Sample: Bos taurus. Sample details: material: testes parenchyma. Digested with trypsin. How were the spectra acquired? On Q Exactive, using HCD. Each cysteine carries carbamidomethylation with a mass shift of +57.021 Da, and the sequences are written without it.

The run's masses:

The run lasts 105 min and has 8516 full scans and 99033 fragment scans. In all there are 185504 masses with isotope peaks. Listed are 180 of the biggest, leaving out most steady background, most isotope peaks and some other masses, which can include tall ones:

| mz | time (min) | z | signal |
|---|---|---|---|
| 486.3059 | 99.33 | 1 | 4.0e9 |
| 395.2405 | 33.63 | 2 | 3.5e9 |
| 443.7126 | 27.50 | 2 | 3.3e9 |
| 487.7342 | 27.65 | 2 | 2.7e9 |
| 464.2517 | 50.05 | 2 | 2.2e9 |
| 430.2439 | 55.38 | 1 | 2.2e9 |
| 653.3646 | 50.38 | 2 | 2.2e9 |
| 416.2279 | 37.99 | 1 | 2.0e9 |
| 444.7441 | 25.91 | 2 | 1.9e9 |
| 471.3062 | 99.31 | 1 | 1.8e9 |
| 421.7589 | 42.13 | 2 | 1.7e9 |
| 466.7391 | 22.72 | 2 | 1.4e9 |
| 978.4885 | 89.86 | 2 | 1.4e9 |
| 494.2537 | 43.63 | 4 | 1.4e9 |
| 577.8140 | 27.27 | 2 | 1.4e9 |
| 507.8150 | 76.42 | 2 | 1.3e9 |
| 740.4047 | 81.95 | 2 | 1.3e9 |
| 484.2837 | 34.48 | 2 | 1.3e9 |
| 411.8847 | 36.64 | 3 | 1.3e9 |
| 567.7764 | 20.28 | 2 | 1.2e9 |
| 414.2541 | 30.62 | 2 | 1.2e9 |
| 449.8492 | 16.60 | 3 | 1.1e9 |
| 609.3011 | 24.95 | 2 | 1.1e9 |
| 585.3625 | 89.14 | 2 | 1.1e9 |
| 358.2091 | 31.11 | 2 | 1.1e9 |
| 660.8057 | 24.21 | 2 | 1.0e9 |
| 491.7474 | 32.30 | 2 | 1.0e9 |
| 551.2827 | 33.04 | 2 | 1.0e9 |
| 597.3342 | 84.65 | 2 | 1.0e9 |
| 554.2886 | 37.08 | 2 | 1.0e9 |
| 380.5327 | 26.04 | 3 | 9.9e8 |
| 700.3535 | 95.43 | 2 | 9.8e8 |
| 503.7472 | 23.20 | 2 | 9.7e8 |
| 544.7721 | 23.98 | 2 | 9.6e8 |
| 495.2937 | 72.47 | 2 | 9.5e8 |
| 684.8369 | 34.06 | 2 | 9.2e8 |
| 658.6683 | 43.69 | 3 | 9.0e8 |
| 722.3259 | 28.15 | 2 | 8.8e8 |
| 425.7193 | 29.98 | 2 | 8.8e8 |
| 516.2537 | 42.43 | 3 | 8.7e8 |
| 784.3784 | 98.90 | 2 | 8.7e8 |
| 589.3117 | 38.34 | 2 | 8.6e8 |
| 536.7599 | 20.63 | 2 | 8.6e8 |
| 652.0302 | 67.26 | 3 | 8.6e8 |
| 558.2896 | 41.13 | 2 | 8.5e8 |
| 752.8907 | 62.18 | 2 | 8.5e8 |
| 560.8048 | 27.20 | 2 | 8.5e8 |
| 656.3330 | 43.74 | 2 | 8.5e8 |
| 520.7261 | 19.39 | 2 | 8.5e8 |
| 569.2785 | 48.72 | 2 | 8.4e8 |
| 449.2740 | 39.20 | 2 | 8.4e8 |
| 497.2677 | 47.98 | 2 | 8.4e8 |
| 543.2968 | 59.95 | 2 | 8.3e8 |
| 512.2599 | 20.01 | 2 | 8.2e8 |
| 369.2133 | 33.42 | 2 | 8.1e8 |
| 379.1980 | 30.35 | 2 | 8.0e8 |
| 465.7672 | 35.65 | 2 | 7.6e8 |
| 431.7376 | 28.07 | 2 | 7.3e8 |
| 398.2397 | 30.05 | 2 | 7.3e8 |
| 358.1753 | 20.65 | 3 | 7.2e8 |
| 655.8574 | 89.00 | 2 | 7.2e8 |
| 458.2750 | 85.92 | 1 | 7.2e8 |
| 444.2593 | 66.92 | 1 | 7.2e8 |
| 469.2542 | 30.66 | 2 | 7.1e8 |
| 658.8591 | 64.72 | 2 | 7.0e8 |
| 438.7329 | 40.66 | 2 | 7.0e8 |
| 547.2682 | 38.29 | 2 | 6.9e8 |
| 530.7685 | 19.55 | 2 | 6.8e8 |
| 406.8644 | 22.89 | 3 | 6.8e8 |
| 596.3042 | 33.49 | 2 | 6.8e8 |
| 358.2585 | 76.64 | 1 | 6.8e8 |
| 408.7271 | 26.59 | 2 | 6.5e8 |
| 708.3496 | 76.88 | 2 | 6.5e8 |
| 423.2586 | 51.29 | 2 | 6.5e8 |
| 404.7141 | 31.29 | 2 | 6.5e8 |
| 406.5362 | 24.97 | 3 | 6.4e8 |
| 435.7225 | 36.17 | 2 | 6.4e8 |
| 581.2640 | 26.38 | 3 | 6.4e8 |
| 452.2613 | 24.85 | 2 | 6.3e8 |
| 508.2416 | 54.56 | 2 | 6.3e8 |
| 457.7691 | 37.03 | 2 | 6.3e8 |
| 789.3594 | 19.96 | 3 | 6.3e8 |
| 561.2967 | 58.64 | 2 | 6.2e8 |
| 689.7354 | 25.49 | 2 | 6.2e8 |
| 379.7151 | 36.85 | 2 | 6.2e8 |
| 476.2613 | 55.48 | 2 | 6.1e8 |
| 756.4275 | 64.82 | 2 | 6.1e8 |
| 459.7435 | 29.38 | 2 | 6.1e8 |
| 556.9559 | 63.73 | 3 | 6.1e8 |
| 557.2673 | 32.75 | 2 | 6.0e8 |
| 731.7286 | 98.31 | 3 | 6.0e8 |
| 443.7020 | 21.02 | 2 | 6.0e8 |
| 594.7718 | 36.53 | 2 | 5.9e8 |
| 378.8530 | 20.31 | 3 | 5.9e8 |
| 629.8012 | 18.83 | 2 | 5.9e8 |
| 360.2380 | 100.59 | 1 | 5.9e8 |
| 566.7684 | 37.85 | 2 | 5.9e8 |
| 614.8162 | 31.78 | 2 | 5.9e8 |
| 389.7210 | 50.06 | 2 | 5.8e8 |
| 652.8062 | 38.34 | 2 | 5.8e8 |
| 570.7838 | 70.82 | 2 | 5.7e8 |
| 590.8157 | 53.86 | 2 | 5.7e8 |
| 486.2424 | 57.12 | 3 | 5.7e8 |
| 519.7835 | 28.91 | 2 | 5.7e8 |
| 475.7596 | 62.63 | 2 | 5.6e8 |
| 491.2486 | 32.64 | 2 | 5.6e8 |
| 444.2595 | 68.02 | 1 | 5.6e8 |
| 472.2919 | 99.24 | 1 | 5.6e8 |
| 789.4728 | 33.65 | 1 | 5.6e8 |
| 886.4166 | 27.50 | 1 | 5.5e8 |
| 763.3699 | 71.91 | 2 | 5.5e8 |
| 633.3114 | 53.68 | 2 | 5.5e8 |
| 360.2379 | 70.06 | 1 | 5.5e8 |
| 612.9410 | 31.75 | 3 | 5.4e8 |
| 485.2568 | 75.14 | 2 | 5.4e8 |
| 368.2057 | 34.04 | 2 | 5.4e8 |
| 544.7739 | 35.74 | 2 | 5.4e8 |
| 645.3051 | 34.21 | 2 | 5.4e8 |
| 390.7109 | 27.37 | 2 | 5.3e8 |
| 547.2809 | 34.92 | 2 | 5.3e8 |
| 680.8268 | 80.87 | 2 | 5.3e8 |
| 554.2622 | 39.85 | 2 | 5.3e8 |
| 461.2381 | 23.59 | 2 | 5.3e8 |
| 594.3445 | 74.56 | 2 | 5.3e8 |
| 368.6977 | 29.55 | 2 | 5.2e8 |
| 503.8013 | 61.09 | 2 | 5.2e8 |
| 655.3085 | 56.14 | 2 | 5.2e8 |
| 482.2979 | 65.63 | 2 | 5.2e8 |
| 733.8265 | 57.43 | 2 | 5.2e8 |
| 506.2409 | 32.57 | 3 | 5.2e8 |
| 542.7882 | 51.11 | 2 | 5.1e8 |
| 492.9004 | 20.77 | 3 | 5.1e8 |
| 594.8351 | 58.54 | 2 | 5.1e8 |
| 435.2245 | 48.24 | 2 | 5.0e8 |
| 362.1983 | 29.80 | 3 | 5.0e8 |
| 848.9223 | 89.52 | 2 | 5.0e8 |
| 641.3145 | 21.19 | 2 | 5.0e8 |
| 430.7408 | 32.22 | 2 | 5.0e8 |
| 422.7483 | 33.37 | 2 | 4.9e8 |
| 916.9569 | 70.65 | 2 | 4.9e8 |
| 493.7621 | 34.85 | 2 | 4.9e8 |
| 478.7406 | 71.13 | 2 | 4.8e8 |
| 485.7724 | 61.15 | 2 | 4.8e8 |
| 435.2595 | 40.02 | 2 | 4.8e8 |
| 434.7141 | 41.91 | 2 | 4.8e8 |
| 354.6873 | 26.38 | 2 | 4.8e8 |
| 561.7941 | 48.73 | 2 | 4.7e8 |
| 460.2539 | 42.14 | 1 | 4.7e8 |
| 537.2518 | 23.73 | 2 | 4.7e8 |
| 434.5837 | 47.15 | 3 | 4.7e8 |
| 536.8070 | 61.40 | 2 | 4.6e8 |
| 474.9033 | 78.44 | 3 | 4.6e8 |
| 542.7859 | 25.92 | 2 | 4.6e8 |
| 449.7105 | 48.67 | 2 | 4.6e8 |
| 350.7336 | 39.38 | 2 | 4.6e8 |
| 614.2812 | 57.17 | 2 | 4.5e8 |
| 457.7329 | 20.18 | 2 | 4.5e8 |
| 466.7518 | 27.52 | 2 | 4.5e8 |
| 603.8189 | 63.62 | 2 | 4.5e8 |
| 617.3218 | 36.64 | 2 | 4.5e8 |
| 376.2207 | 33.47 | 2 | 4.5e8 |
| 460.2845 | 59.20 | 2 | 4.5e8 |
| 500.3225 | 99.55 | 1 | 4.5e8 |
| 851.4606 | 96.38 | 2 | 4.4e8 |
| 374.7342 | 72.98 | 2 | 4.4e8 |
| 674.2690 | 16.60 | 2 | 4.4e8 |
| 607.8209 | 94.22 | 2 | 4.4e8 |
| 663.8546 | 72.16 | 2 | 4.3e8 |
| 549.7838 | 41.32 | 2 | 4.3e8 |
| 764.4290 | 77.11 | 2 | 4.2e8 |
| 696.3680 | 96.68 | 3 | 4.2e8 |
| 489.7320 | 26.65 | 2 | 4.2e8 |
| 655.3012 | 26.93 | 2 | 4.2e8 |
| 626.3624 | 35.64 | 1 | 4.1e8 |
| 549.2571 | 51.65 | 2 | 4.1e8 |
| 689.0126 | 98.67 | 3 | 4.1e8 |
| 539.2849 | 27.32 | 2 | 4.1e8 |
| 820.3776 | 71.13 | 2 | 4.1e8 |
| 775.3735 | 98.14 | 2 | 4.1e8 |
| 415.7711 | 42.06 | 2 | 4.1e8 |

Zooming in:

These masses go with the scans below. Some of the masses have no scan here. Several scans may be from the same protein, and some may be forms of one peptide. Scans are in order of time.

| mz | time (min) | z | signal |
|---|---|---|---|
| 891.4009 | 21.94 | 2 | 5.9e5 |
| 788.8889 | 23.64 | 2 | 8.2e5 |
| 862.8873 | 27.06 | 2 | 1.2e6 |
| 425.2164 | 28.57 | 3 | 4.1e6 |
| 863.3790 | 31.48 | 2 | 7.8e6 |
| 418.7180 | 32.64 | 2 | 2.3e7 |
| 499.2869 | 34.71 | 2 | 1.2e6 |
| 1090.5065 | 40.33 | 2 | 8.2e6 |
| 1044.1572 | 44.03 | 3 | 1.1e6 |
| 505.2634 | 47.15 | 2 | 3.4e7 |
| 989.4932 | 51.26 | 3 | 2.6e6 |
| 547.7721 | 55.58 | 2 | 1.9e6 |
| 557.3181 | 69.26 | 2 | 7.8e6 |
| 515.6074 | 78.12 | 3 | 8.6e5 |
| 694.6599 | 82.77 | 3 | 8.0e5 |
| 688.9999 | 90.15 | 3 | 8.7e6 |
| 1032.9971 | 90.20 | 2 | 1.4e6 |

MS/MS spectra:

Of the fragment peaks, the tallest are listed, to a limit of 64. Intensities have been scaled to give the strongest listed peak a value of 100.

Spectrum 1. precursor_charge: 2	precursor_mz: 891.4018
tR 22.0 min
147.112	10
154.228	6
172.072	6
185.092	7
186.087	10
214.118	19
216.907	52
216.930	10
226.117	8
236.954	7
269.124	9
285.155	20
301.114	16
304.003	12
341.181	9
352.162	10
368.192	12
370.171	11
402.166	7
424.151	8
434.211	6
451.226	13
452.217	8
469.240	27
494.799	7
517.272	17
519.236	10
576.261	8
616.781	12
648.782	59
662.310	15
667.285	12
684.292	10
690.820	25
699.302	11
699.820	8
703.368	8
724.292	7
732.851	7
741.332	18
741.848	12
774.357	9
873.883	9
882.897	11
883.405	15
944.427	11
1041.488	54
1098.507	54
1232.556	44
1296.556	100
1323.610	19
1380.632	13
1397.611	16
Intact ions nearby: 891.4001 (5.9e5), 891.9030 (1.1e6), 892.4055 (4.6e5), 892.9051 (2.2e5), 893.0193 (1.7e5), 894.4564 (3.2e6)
Rank 1: NGETGPQGPP(ox)GPTGP(ox)SGDK
Match probability: 0.70
Protein: Collagen alpha-1(III) chain (COL3A1, P04258), if the peptide is right
Explained peaks:
1098.507	y(12)
1041.488	y(11)
690.820	y(15)++
1323.610	y(14)
301.114	b(3)
662.310	y(14)++
883.405	parent-NH3++ isotope
1380.632	y(15)
944.427	y(10)
882.897	parent-NH3++
519.236	y(5)
147.112	y(1)
684.292	b(7)
774.357	y(8)
576.261	y(6)
724.292	b(8)-NH3
402.166	b(4)
172.072	b(2)

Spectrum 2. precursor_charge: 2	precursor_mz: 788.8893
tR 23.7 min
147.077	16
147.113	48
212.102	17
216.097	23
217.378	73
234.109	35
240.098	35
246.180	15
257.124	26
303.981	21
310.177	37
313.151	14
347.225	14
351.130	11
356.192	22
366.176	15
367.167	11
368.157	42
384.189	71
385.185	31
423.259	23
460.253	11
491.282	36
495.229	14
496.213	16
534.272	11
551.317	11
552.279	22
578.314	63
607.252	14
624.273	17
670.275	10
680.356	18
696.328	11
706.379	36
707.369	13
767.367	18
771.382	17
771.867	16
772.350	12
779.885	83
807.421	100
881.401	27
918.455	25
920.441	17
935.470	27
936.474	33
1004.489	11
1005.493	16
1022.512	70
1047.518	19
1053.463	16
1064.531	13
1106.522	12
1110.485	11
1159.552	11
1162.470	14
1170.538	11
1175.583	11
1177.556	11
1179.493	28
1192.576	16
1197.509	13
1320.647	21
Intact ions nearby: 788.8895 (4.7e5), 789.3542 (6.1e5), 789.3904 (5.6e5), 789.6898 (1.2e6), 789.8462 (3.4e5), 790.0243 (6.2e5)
Rank 1: QQQQQQQEQLYK
Match probability: 0.99
Protein: Proline rich coiled-coil 2B (PRRC2B, A0AAA9RT60)
Explained peaks:
779.885	parent-H2O++
147.113	y(1)
368.157	b(3)-NH3
310.177	y(2)
240.098	b(2)-NH3
936.474	y(7)
385.185	b(3)
257.124	b(2)
918.455	y(7)-H2O
423.259	y(3)
1320.647	y(10)
1047.518	y(8)-NH3
680.356	y(5)
624.273	b(5)-NH3
496.213	b(4)-NH3
1192.576	y(9)
495.229	b(4)-H2O
1064.531	y(8)
367.167	b(3)-H2O
551.317	y(4)
1175.583	y(9)-NH3
Likely interfering peptide: APNTPASGANGDGSM(ox)SQTQSGSTVK/3 at m/z 789.35, with y(2) 246.180, y(3) 347.225, b(4) 384.189, y(5) 491.282, b(6) 552.279, y(6) 578.314, b(8) 696.328, b(9) 767.367, y(8) 807.421, y(9) 935.470, y(10) 1022.512, b(12) 1053.463, b(13) 1110.485, b(14) 1197.509

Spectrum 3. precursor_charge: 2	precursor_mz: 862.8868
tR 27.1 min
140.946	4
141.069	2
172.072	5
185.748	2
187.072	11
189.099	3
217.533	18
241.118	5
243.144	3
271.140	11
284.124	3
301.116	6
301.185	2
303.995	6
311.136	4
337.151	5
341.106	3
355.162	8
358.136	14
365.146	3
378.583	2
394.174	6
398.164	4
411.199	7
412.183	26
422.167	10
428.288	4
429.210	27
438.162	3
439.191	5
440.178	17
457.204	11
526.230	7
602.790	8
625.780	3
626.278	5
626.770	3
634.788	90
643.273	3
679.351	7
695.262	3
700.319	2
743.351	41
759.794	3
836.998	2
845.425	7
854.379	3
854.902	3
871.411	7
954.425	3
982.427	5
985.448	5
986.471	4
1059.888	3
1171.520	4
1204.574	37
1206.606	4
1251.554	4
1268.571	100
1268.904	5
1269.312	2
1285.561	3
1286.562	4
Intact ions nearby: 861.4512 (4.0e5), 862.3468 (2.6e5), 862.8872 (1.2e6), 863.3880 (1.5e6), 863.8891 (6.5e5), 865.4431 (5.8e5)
Rank 1: GENGVPGENGAP(ox)GPMGP(ox)R
Match probability: 0.15
Competing matches: GENGVPGENGAP(ox)GPM(ox)GPR, probability 0.15
Protein: a variant or close relative of Collagen alpha-1(III) chain (COL3A1, P04258), if the peptide is right
Explained peaks, assuming the first:
1268.571	y(13)
634.788	y(13)++
743.351	y(7)
429.210	a(5)
440.178	b(5)-NH3
358.136	b(4)
187.072	b(2)
457.204	b(5)
271.140	y(2)-NH3
526.230	internal PGENGA
871.411	y(9)
301.116	b(3)
982.427	b(11)
626.278	y(13)-NH3++
985.448	y(10)
172.072	internal NG
439.191	b(5)-H2O
1171.520	y(12)
1251.554	y(13)-NH3
284.124	internal PGE
625.780	y(13)-H2O++
954.425	a(11)
341.106	b(4)-NH3

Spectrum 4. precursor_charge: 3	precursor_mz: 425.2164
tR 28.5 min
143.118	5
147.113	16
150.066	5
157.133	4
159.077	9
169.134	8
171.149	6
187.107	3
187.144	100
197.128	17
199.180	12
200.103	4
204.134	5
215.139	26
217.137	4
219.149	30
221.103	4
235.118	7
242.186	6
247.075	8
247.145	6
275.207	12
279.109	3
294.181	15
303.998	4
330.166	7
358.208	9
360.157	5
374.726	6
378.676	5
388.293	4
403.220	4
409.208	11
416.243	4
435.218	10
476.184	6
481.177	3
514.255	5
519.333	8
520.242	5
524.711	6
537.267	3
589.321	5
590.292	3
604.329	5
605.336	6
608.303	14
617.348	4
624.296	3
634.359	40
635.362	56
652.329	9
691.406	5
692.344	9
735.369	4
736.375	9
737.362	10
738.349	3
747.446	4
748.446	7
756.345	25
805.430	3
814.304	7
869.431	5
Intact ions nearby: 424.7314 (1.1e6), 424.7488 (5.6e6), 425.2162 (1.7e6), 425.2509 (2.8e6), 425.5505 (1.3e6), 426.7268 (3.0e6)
Rank 1: FVSAIGGM(ox)HPNK
Match probability: 0.90
Protein: SCARB2 protein (SCARB2, A6QQP4)
Explained peaks:
219.149	a(2)
756.345	y(7)
147.113	y(1)
435.218	y(8)++
692.344	y(7)-CH4SO
358.208	y(3)
247.145	b(2)
514.255	y(10)++
378.676	y(7)++
869.431	y(8)
403.220	y(8)-CH4SO++
805.430	y(8)-CH4SO
Likely interfering peptide: TLDMIKK/2 at m/z 424.75, with b(2) 215.139, y(2) 275.207, b(3) 330.166, y(3) 388.293, y(4) 519.333, y(5) 634.359, y(6) 747.446

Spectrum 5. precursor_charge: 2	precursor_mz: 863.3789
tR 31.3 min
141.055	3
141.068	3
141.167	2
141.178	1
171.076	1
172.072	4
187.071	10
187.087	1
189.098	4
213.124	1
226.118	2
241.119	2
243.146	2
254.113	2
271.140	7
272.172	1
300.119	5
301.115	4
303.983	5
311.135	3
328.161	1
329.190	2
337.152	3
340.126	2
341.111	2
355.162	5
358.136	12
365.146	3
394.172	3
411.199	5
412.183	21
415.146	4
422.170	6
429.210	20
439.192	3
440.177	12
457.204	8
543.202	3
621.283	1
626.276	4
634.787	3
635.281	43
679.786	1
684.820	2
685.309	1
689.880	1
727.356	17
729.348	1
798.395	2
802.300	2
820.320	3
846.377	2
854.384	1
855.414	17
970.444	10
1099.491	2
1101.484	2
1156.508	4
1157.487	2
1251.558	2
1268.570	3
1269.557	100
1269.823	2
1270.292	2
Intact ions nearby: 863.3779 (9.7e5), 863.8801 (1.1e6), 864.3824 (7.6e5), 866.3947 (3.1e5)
Rank 1: GENGVP(ox)GEDGAP(ox)GPMGPR
Match probability: 0.65
Competing matches: GENGVP(ox)GEDGAPGPM(ox)GPR, probability 0.15
Protein: Collagen alpha-1(III) chain (COL3A1, P04258)
Explained peaks, assuming the first:
1269.557	y(13)
635.281	y(13)++
429.210	a(5)
727.356	y(7)
855.414	y(9)
358.136	b(4)
440.177	b(5)-NH3
187.071	b(2)
970.444	y(10)
457.204	b(5)
271.140	internal NGV
300.119	internal P(ox)GE
415.146	internal P(ox)GED
1156.508	y(12)
301.115	b(3)
172.072	internal NG
626.276	y(13)-H2O++
543.202	internal P(ox)GEDGA
439.192	b(5)-H2O
798.395	y(8)
340.126	b(4)-H2O
1099.491	y(11)
329.190	y(3)
341.111	b(4)-NH3
684.820	y(14)++
171.076	internal P(ox)G
213.124	internal VP(ox)
854.384	parent-H2O++
272.172	y(2)

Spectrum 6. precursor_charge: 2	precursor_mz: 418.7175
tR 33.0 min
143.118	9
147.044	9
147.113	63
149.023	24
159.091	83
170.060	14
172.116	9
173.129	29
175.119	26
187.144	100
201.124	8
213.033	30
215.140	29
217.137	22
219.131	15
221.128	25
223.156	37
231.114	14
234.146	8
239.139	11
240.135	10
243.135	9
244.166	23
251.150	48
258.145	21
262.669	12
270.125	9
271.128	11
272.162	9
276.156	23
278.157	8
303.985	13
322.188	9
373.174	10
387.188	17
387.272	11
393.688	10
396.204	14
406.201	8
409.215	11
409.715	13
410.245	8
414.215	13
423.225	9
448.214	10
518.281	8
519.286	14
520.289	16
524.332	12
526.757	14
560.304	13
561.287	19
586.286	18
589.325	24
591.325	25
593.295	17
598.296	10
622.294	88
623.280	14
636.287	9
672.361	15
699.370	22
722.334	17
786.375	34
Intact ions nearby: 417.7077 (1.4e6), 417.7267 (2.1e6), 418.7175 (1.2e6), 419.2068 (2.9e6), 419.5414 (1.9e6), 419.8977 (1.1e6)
Rank 1: TLGNEFR
Match probability: 0.85
Protein: EEF1A lysine methyltransferase 1 (EEF1AKMT1, Q17QF2)
Explained peaks:
187.144	a(2)
622.294	y(5)
215.140	b(2)
175.119	y(1)
244.166	a(3)
409.715	parent-H2O++
322.188	y(2)
272.162	b(3)

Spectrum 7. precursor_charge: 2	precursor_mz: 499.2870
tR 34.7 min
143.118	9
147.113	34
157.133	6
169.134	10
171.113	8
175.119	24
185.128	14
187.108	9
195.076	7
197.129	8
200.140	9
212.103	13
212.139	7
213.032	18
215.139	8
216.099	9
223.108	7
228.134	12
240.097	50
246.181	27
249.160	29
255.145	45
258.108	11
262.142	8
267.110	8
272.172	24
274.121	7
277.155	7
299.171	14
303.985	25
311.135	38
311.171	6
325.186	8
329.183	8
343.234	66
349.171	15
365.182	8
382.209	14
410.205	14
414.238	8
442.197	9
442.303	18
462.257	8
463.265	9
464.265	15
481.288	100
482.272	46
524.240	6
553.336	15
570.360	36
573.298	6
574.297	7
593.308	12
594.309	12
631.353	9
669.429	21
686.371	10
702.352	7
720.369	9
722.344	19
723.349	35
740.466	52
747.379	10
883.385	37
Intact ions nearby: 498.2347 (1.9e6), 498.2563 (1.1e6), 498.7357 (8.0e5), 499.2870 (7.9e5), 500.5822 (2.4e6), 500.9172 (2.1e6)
Rank 1: EQAVQVPVK
Match probability: 0.99
Protein: Proline rich coiled-coil 2B (PRRC2B, A0AAA9RT60)
Explained peaks:
343.234	y(3)
740.466	y(7)
240.097	b(2)-H2O
311.135	b(3)-H2O
570.360	y(5)
147.113	y(1)
246.181	y(2)
669.429	y(6)
442.303	y(4)
553.336	y(5)-NH3
410.205	b(4)-H2O
299.171	internal QAV
258.108	b(2)
325.186	internal QVP

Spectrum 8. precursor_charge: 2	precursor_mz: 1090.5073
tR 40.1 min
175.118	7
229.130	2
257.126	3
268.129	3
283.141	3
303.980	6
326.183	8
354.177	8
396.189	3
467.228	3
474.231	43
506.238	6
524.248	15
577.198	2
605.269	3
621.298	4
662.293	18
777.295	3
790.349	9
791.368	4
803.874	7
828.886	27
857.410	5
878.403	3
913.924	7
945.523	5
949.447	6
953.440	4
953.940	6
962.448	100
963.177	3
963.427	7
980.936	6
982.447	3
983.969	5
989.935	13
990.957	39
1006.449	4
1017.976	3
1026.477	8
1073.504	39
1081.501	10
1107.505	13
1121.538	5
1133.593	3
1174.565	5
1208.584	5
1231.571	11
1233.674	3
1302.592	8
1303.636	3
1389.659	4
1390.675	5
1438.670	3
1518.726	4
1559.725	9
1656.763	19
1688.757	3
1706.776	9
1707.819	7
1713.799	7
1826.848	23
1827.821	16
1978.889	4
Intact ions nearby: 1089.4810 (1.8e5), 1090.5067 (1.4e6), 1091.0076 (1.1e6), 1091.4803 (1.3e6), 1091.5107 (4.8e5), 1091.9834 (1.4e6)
Rank 1: GAAGPP(ox)GPP(ox)GSAGTP(ox)GLQGMP(ox)GER
Match probability: 0.75
Protein: Collagen alpha-1(III) chain (COL3A1, P04258), if the peptide is right
Explained peaks:
962.448	y(20)++
474.231	y(4)
1073.504	y(10)
990.957	y(21)++
828.886	y(17)++
1826.848	y(19)
1656.763	y(17)
662.293	y(6)
524.248	b(7)
1107.505	b(14)
1231.571	y(12)
1081.501	parent-H2O++
1706.776	b(20)
1559.725	y(16)
790.349	y(7)
1026.477	y(22)++
354.177	b(5)
1302.592	y(13)
326.183	a(5)
1713.799	y(18)
913.924	y(19)++
175.118	y(1)
949.447	b(12)
953.940	y(20)-NH3++
506.238	b(7)-H2O
857.410	y(18)++
1174.565	y(11)
1390.675	b(17)
953.440	y(20)-H2O++
1389.659	y(14)
1518.726	b(18)
1006.449	b(13)
621.298	b(8)
791.368	b(10)
878.403	b(11)
982.447	y(21)-NH3++
467.228	b(6)
1688.757	b(20)-H2O
257.126	b(4)
268.129	internal GPP(ox)
605.269	y(5)
1017.976	y(22)-NH3++
229.130	a(4)

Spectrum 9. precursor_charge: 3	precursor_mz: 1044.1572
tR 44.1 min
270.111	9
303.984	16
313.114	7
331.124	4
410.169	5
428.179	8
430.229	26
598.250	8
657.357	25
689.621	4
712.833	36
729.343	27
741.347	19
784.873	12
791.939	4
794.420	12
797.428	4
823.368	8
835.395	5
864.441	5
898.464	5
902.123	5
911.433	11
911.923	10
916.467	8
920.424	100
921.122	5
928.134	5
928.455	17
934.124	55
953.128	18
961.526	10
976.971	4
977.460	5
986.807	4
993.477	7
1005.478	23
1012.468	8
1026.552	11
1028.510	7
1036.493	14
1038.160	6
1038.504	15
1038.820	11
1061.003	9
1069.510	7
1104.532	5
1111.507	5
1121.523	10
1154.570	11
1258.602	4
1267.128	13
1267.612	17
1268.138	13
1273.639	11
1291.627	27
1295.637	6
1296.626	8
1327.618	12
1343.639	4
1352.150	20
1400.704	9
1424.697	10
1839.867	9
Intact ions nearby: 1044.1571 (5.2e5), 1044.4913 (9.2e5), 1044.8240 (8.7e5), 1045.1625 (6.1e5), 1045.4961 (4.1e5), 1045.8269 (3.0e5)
Rank 1: GDTGPP(ox)GPQGLQGLP(ox)GTSGPP(ox)GENGKP(ox)GEP(ox)GP(ox)K
Match probability: 0.75
Protein: Collagen alpha-1(III) chain (COL3A1, P04258), if the peptide is right
Explained peaks:
920.424	y(19)++
712.833	y(14)++
1291.627	b(14)
729.343	y(7)
430.229	y(4)
1005.478	y(21)++
1352.150	y(28)++
741.347	y(15)++
953.128	y(30)+++
1267.128	y(26)++
1327.618	y(13)
784.873	y(16)++
1273.639	b(14)-H2O
911.433	y(19)-H2O++
1154.570	y(24)++
911.923	y(19)-NH3++
1121.523	b(12)
1061.003	y(22)-NH3++
1839.867	y(19)
428.179	b(5)
823.368	b(9)
598.250	b(7)
1069.510	y(22)++
1028.510	y(10)
313.114	b(4)-H2O
993.477	b(11)
1295.637	y(27)++
1038.160	parent-H2O+++
835.395	y(17)++
410.169	b(5)-H2O
331.124	b(4)
986.807	y(31)+++
1343.639	y(28)-NH3++
1258.602	y(26)-NH3++
976.971	y(20)++

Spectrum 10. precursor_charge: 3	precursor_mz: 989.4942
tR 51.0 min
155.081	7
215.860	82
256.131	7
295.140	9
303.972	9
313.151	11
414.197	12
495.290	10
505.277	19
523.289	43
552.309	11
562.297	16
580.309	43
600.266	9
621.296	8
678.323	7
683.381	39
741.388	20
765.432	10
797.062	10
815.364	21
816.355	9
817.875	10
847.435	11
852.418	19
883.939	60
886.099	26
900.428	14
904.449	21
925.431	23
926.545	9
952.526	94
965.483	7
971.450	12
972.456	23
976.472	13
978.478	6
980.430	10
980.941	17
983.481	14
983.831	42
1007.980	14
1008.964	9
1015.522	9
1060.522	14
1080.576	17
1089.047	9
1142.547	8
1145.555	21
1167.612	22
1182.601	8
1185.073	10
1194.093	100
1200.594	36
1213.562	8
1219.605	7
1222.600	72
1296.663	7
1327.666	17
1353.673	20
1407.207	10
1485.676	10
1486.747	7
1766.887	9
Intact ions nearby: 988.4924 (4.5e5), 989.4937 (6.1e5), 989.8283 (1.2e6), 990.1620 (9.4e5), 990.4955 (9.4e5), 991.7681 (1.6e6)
Rank 1: GPTGPIGPP(ox)GPAGQP(ox)GDKGESGAP(ox)GVP(ox)GIAGPR
Match probability: 0.60
Competing matches: PGTGPIGPP(ox)GPAGQP(ox)GDKGESGAP(ox)GVP(ox)GIAGPR, probability 0.10
Protein: Collagen alpha-1(III) chain (COL3A1, P04258), if the peptide is right
Explained peaks, assuming the first:
1194.093	y(26)++
952.526	y(10)
1222.600	y(27)++
883.939	y(19)++
580.309	b(7)
523.289	b(6)
983.831	parent-NH3+++
683.381	y(7)
1200.594	b(14)
972.456	b(22)++
1167.612	y(13)
904.449	y(30)+++
1145.555	y(25)++
1353.673	y(15)
741.388	y(16)++
505.277	b(6)-H2O
1080.576	y(12)
1327.666	y(29)++
562.297	b(7)-H2O
900.428	b(20)++
1060.522	y(23)++
983.481	parent-H2O+++
1007.980	b(23)++
976.472	y(21)++
414.197	internal P(ox)GDK
313.151	b(4)
847.435	b(10)
1485.676	b(17)
1185.073	y(26)-H2O++
765.432	y(8)-NH3
495.290	a(6)
295.140	b(4)-H2O
1015.522	b(12)
1089.047	y(24)++
600.266	internal P(ox)GDKGE
1766.887	y(19)
1182.601	b(14)-H2O
1142.547	b(26)++
1296.663	y(14)
256.131	b(3)
155.081	b(2)

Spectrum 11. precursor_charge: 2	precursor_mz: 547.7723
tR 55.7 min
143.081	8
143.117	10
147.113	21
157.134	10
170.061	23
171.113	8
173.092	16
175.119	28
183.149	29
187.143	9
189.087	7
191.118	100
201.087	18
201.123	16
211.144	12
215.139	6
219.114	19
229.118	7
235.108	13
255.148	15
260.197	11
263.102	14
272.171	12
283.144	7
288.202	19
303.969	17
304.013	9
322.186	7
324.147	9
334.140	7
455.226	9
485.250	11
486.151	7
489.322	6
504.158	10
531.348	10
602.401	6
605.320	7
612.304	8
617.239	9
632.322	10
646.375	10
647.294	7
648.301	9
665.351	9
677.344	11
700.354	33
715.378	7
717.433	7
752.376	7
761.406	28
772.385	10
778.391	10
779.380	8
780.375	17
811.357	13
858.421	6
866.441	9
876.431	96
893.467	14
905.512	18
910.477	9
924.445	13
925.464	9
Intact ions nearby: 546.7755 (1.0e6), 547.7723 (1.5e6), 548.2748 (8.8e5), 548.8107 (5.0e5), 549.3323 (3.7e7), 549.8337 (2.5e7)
Rank 1: AFDDDSALLK
Match probability: 0.99
Protein: Deoxyhypusine hydroxylase (DOHH, Q0VC53)
Explained peaks:
191.118	a(2)
876.431	y(8)
761.406	y(7)
147.113	y(1)
219.114	b(2)
260.197	y(2)
531.348	y(5)
646.375	y(6)
334.140	b(3)
858.421	y(8)-H2O

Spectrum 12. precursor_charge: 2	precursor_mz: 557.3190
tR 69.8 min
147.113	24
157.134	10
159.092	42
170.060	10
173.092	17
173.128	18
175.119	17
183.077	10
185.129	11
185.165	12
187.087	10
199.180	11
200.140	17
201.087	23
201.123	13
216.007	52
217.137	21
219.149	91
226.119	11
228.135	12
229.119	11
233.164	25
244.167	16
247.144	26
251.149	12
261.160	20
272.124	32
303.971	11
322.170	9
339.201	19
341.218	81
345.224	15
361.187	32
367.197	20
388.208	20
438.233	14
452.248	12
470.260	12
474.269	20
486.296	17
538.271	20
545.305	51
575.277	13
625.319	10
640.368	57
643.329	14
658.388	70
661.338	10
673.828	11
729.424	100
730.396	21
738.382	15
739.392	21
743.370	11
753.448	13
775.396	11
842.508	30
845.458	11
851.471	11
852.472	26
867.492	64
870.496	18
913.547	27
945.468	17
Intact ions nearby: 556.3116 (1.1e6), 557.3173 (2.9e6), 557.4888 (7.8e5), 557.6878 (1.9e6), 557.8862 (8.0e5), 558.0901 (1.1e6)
Rank 1: EAALALAEGLR
Match probability: 0.98
Protein: Deoxyhypusine hydroxylase (DOHH, Q0VC53)
Explained peaks:
729.424	y(7)
658.388	y(6)
640.368	b(7)
545.305	y(5)
272.124	b(3)
842.508	y(8)
913.547	y(9)
201.087	b(2)
474.269	y(4)
367.197	b(4)-H2O
173.092	a(2)
175.119	y(1)
345.224	y(3)
438.233	b(5)-H2O
183.077	b(2)-H2O
Likely interfering peptide: LHHVSSLAWLDEHTLVTTSHDASVK/5 at m/z 557.49, with y(1) 147.113, b(2) 251.149, b(3) 388.208, b(6) 661.338, y(7) 743.370, b(8) 845.458, y(9) 945.468

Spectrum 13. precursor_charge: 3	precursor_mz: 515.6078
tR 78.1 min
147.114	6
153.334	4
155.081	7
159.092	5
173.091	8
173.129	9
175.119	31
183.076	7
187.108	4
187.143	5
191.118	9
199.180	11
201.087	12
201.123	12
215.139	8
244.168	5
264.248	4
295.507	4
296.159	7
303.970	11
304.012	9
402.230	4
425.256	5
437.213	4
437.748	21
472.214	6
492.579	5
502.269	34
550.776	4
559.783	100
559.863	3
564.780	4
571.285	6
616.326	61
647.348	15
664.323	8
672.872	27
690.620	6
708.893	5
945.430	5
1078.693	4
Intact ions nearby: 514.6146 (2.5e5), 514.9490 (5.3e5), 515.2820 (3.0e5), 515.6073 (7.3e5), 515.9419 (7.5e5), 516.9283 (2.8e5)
Rank 1: EALLDEARPLFDR
Match probability: 0.99
Protein: Deoxyhypusine hydroxylase (DOHH, Q0VC53)
Explained peaks:
559.783	y(9)++
616.326	y(10)++
502.269	y(8)++
175.119	y(1)
672.872	y(11)++
437.748	y(7)++
647.348	y(5)
201.087	b(2)
173.091	a(2)
296.159	b(3)-H2O
183.076	b(2)-H2O
472.214	internal DEAR
402.230	y(6)++
437.213	y(3)
550.776	y(9)-H2O++

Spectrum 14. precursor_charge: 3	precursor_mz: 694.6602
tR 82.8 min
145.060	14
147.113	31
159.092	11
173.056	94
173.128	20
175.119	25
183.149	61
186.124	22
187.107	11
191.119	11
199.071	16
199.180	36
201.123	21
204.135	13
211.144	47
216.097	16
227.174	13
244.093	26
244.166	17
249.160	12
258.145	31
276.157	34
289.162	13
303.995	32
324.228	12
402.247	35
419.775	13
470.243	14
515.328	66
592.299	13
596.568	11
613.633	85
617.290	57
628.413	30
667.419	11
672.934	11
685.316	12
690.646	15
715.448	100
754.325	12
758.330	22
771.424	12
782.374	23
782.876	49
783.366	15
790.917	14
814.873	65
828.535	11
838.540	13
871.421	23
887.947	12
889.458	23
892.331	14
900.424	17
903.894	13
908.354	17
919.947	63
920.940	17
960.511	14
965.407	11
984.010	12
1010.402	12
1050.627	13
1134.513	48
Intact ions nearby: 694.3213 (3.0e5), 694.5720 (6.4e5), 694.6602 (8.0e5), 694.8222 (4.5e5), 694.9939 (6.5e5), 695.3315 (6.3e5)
Rank 1: N(deam)GAPIIM(ox)SFPHFYQADEK
Match probability: 0.98
Protein: SCARB2 protein (SCARB2, A6QQP4)
Explained peaks:
173.056	b(2)
613.633	y(15)+++
814.873	y(13)++
919.947	y(15)++
782.876	y(13)-CH4SO++
1134.513	y(9)
276.157	y(2)
258.145	y(2)-H2O
147.113	y(1)
244.093	b(3)
871.421	y(14)++
758.330	y(12)++
900.424	y(7)
216.097	a(3)
783.366	b(8)-H2O
145.060	a(2)
903.894	b(16)++
887.947	y(15)-CH4SO++
324.228	internal PII

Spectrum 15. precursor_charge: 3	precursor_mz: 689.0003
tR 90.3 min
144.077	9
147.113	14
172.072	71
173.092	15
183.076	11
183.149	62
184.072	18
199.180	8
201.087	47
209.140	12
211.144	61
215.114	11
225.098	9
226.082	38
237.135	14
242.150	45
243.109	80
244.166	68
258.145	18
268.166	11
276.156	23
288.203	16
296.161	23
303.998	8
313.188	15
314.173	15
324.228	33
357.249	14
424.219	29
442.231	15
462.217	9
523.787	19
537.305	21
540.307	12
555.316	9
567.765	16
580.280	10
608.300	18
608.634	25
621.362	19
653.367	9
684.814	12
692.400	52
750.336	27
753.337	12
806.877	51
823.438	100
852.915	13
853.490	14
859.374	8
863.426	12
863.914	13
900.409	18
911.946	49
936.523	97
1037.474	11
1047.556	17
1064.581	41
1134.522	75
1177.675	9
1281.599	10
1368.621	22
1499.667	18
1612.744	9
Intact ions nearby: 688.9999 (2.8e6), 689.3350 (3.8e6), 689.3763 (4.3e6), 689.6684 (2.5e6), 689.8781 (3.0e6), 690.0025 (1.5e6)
Against scan 14, the neutral mass is about 16.98 Da lighter. Recurring here: that scan's y(1), y(2), y(7) and y(9).
Rank 1: NGAPIIMSFPHFYQADEK
Match probability: 0.99
Protein: SCARB2 protein (SCARB2, A6QQP4)
Explained peaks:
243.109	b(3)
1134.522	y(9)
172.072	b(2)
806.877	y(13)++
911.946	y(15)++
226.082	b(3)-NH3
324.228	internal PII
750.336	y(12)++
608.634	y(15)+++ isotope
276.156	y(2)
1368.621	y(11)
1499.667	y(12)
608.300	y(15)+++
258.145	y(2)-H2O
900.409	y(7)
567.765	y(9)++
147.113	y(1)
863.426	y(14)++
753.337	y(6)
684.814	y(11)++
1037.474	y(8)
215.114	a(3)
1281.599	y(10)
1612.744	y(13)
462.217	y(4)
144.077	a(2)
225.098	b(3)-H2O
Likely interfering peptide: EALQLMATYLPK/2 at m/z 689.38, with b(2) 201.087, y(2) 244.166, b(3) 314.173, y(3) 357.249, b(4) 442.231, b(5) 555.316, y(5) 621.362, y(6) 692.400, y(7) 823.438, y(8) 936.523, y(9) 1064.581

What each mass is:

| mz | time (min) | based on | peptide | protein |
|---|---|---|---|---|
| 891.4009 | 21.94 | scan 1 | NGETGPQGPP(ox)GPTGP(ox)SGDK (uncertain) | COL3A1, if the peptide is right |
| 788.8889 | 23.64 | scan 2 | QQQQQQQEQLYK | PRRC2B |
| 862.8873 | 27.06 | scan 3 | GENGVPGENGAP(ox)GPMGP(ox)R (only a guess) | a variant or close relative of COL3A1, if the peptide is right |
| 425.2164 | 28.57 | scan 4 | FVSAIGGM(ox)HPNK | SCARB2 |
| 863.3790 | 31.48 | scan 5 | GENGVP(ox)GEDGAP(ox)GPMGPR (site uncertain) | COL3A1 |
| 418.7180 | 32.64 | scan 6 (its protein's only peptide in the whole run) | TLGNEFR | EEF1AKMT1 (rests on one peptide) |
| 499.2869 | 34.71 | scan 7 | EQAVQVPVK | PRRC2B |
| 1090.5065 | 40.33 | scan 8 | GAAGPP(ox)GPP(ox)GSAGTP(ox)GLQGMP(ox)GER (uncertain) | COL3A1, if the peptide is right |
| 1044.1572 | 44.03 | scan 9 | GDTGPP(ox)GPQGLQGLP(ox)GTSGPP(ox)GENGKP(ox)GEP(ox)GP(ox)K (uncertain) | COL3A1, if the peptide is right |
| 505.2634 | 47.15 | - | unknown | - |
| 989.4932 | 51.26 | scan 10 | GPTGPIGPP(ox)GPAGQP(ox)GDKGESGAP(ox)GVP(ox)GIAGPR (uncertain) | COL3A1, if the peptide is right |
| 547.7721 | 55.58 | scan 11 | AFDDDSALLK | DOHH |
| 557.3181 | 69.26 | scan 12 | EAALALAEGLR | DOHH |
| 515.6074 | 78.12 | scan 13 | EALLDEARPLFDR | DOHH |
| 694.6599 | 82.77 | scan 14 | N(deam)GAPIIM(ox)SFPHFYQADEK | SCARB2 |
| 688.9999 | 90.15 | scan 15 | NGAPIIMSFPHFYQADEK | SCARB2 |
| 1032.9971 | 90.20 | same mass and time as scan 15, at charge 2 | NGAPIIMSFPHFYQADEK | SCARB2 |

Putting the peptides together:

- Scans 2 and 7: 2 peptides of Proline rich coiled-coil 2B (PRRC2B, A0AAA9RT60). These scans cover residues 632-643 and 1575-1583 of its 2227 residues.
- Scans 4, 14 and 15: 2 peptides of SCARB2 protein (SCARB2, A6QQP4). These scans cover residues 331-360 of its 478 residues.
- Scans 11, 12 and 13: 3 peptides of Deoxyhypusine hydroxylase (DOHH, Q0VC53). These scans cover residues 46-55, 164-176 and 190-200 of its 303 residues.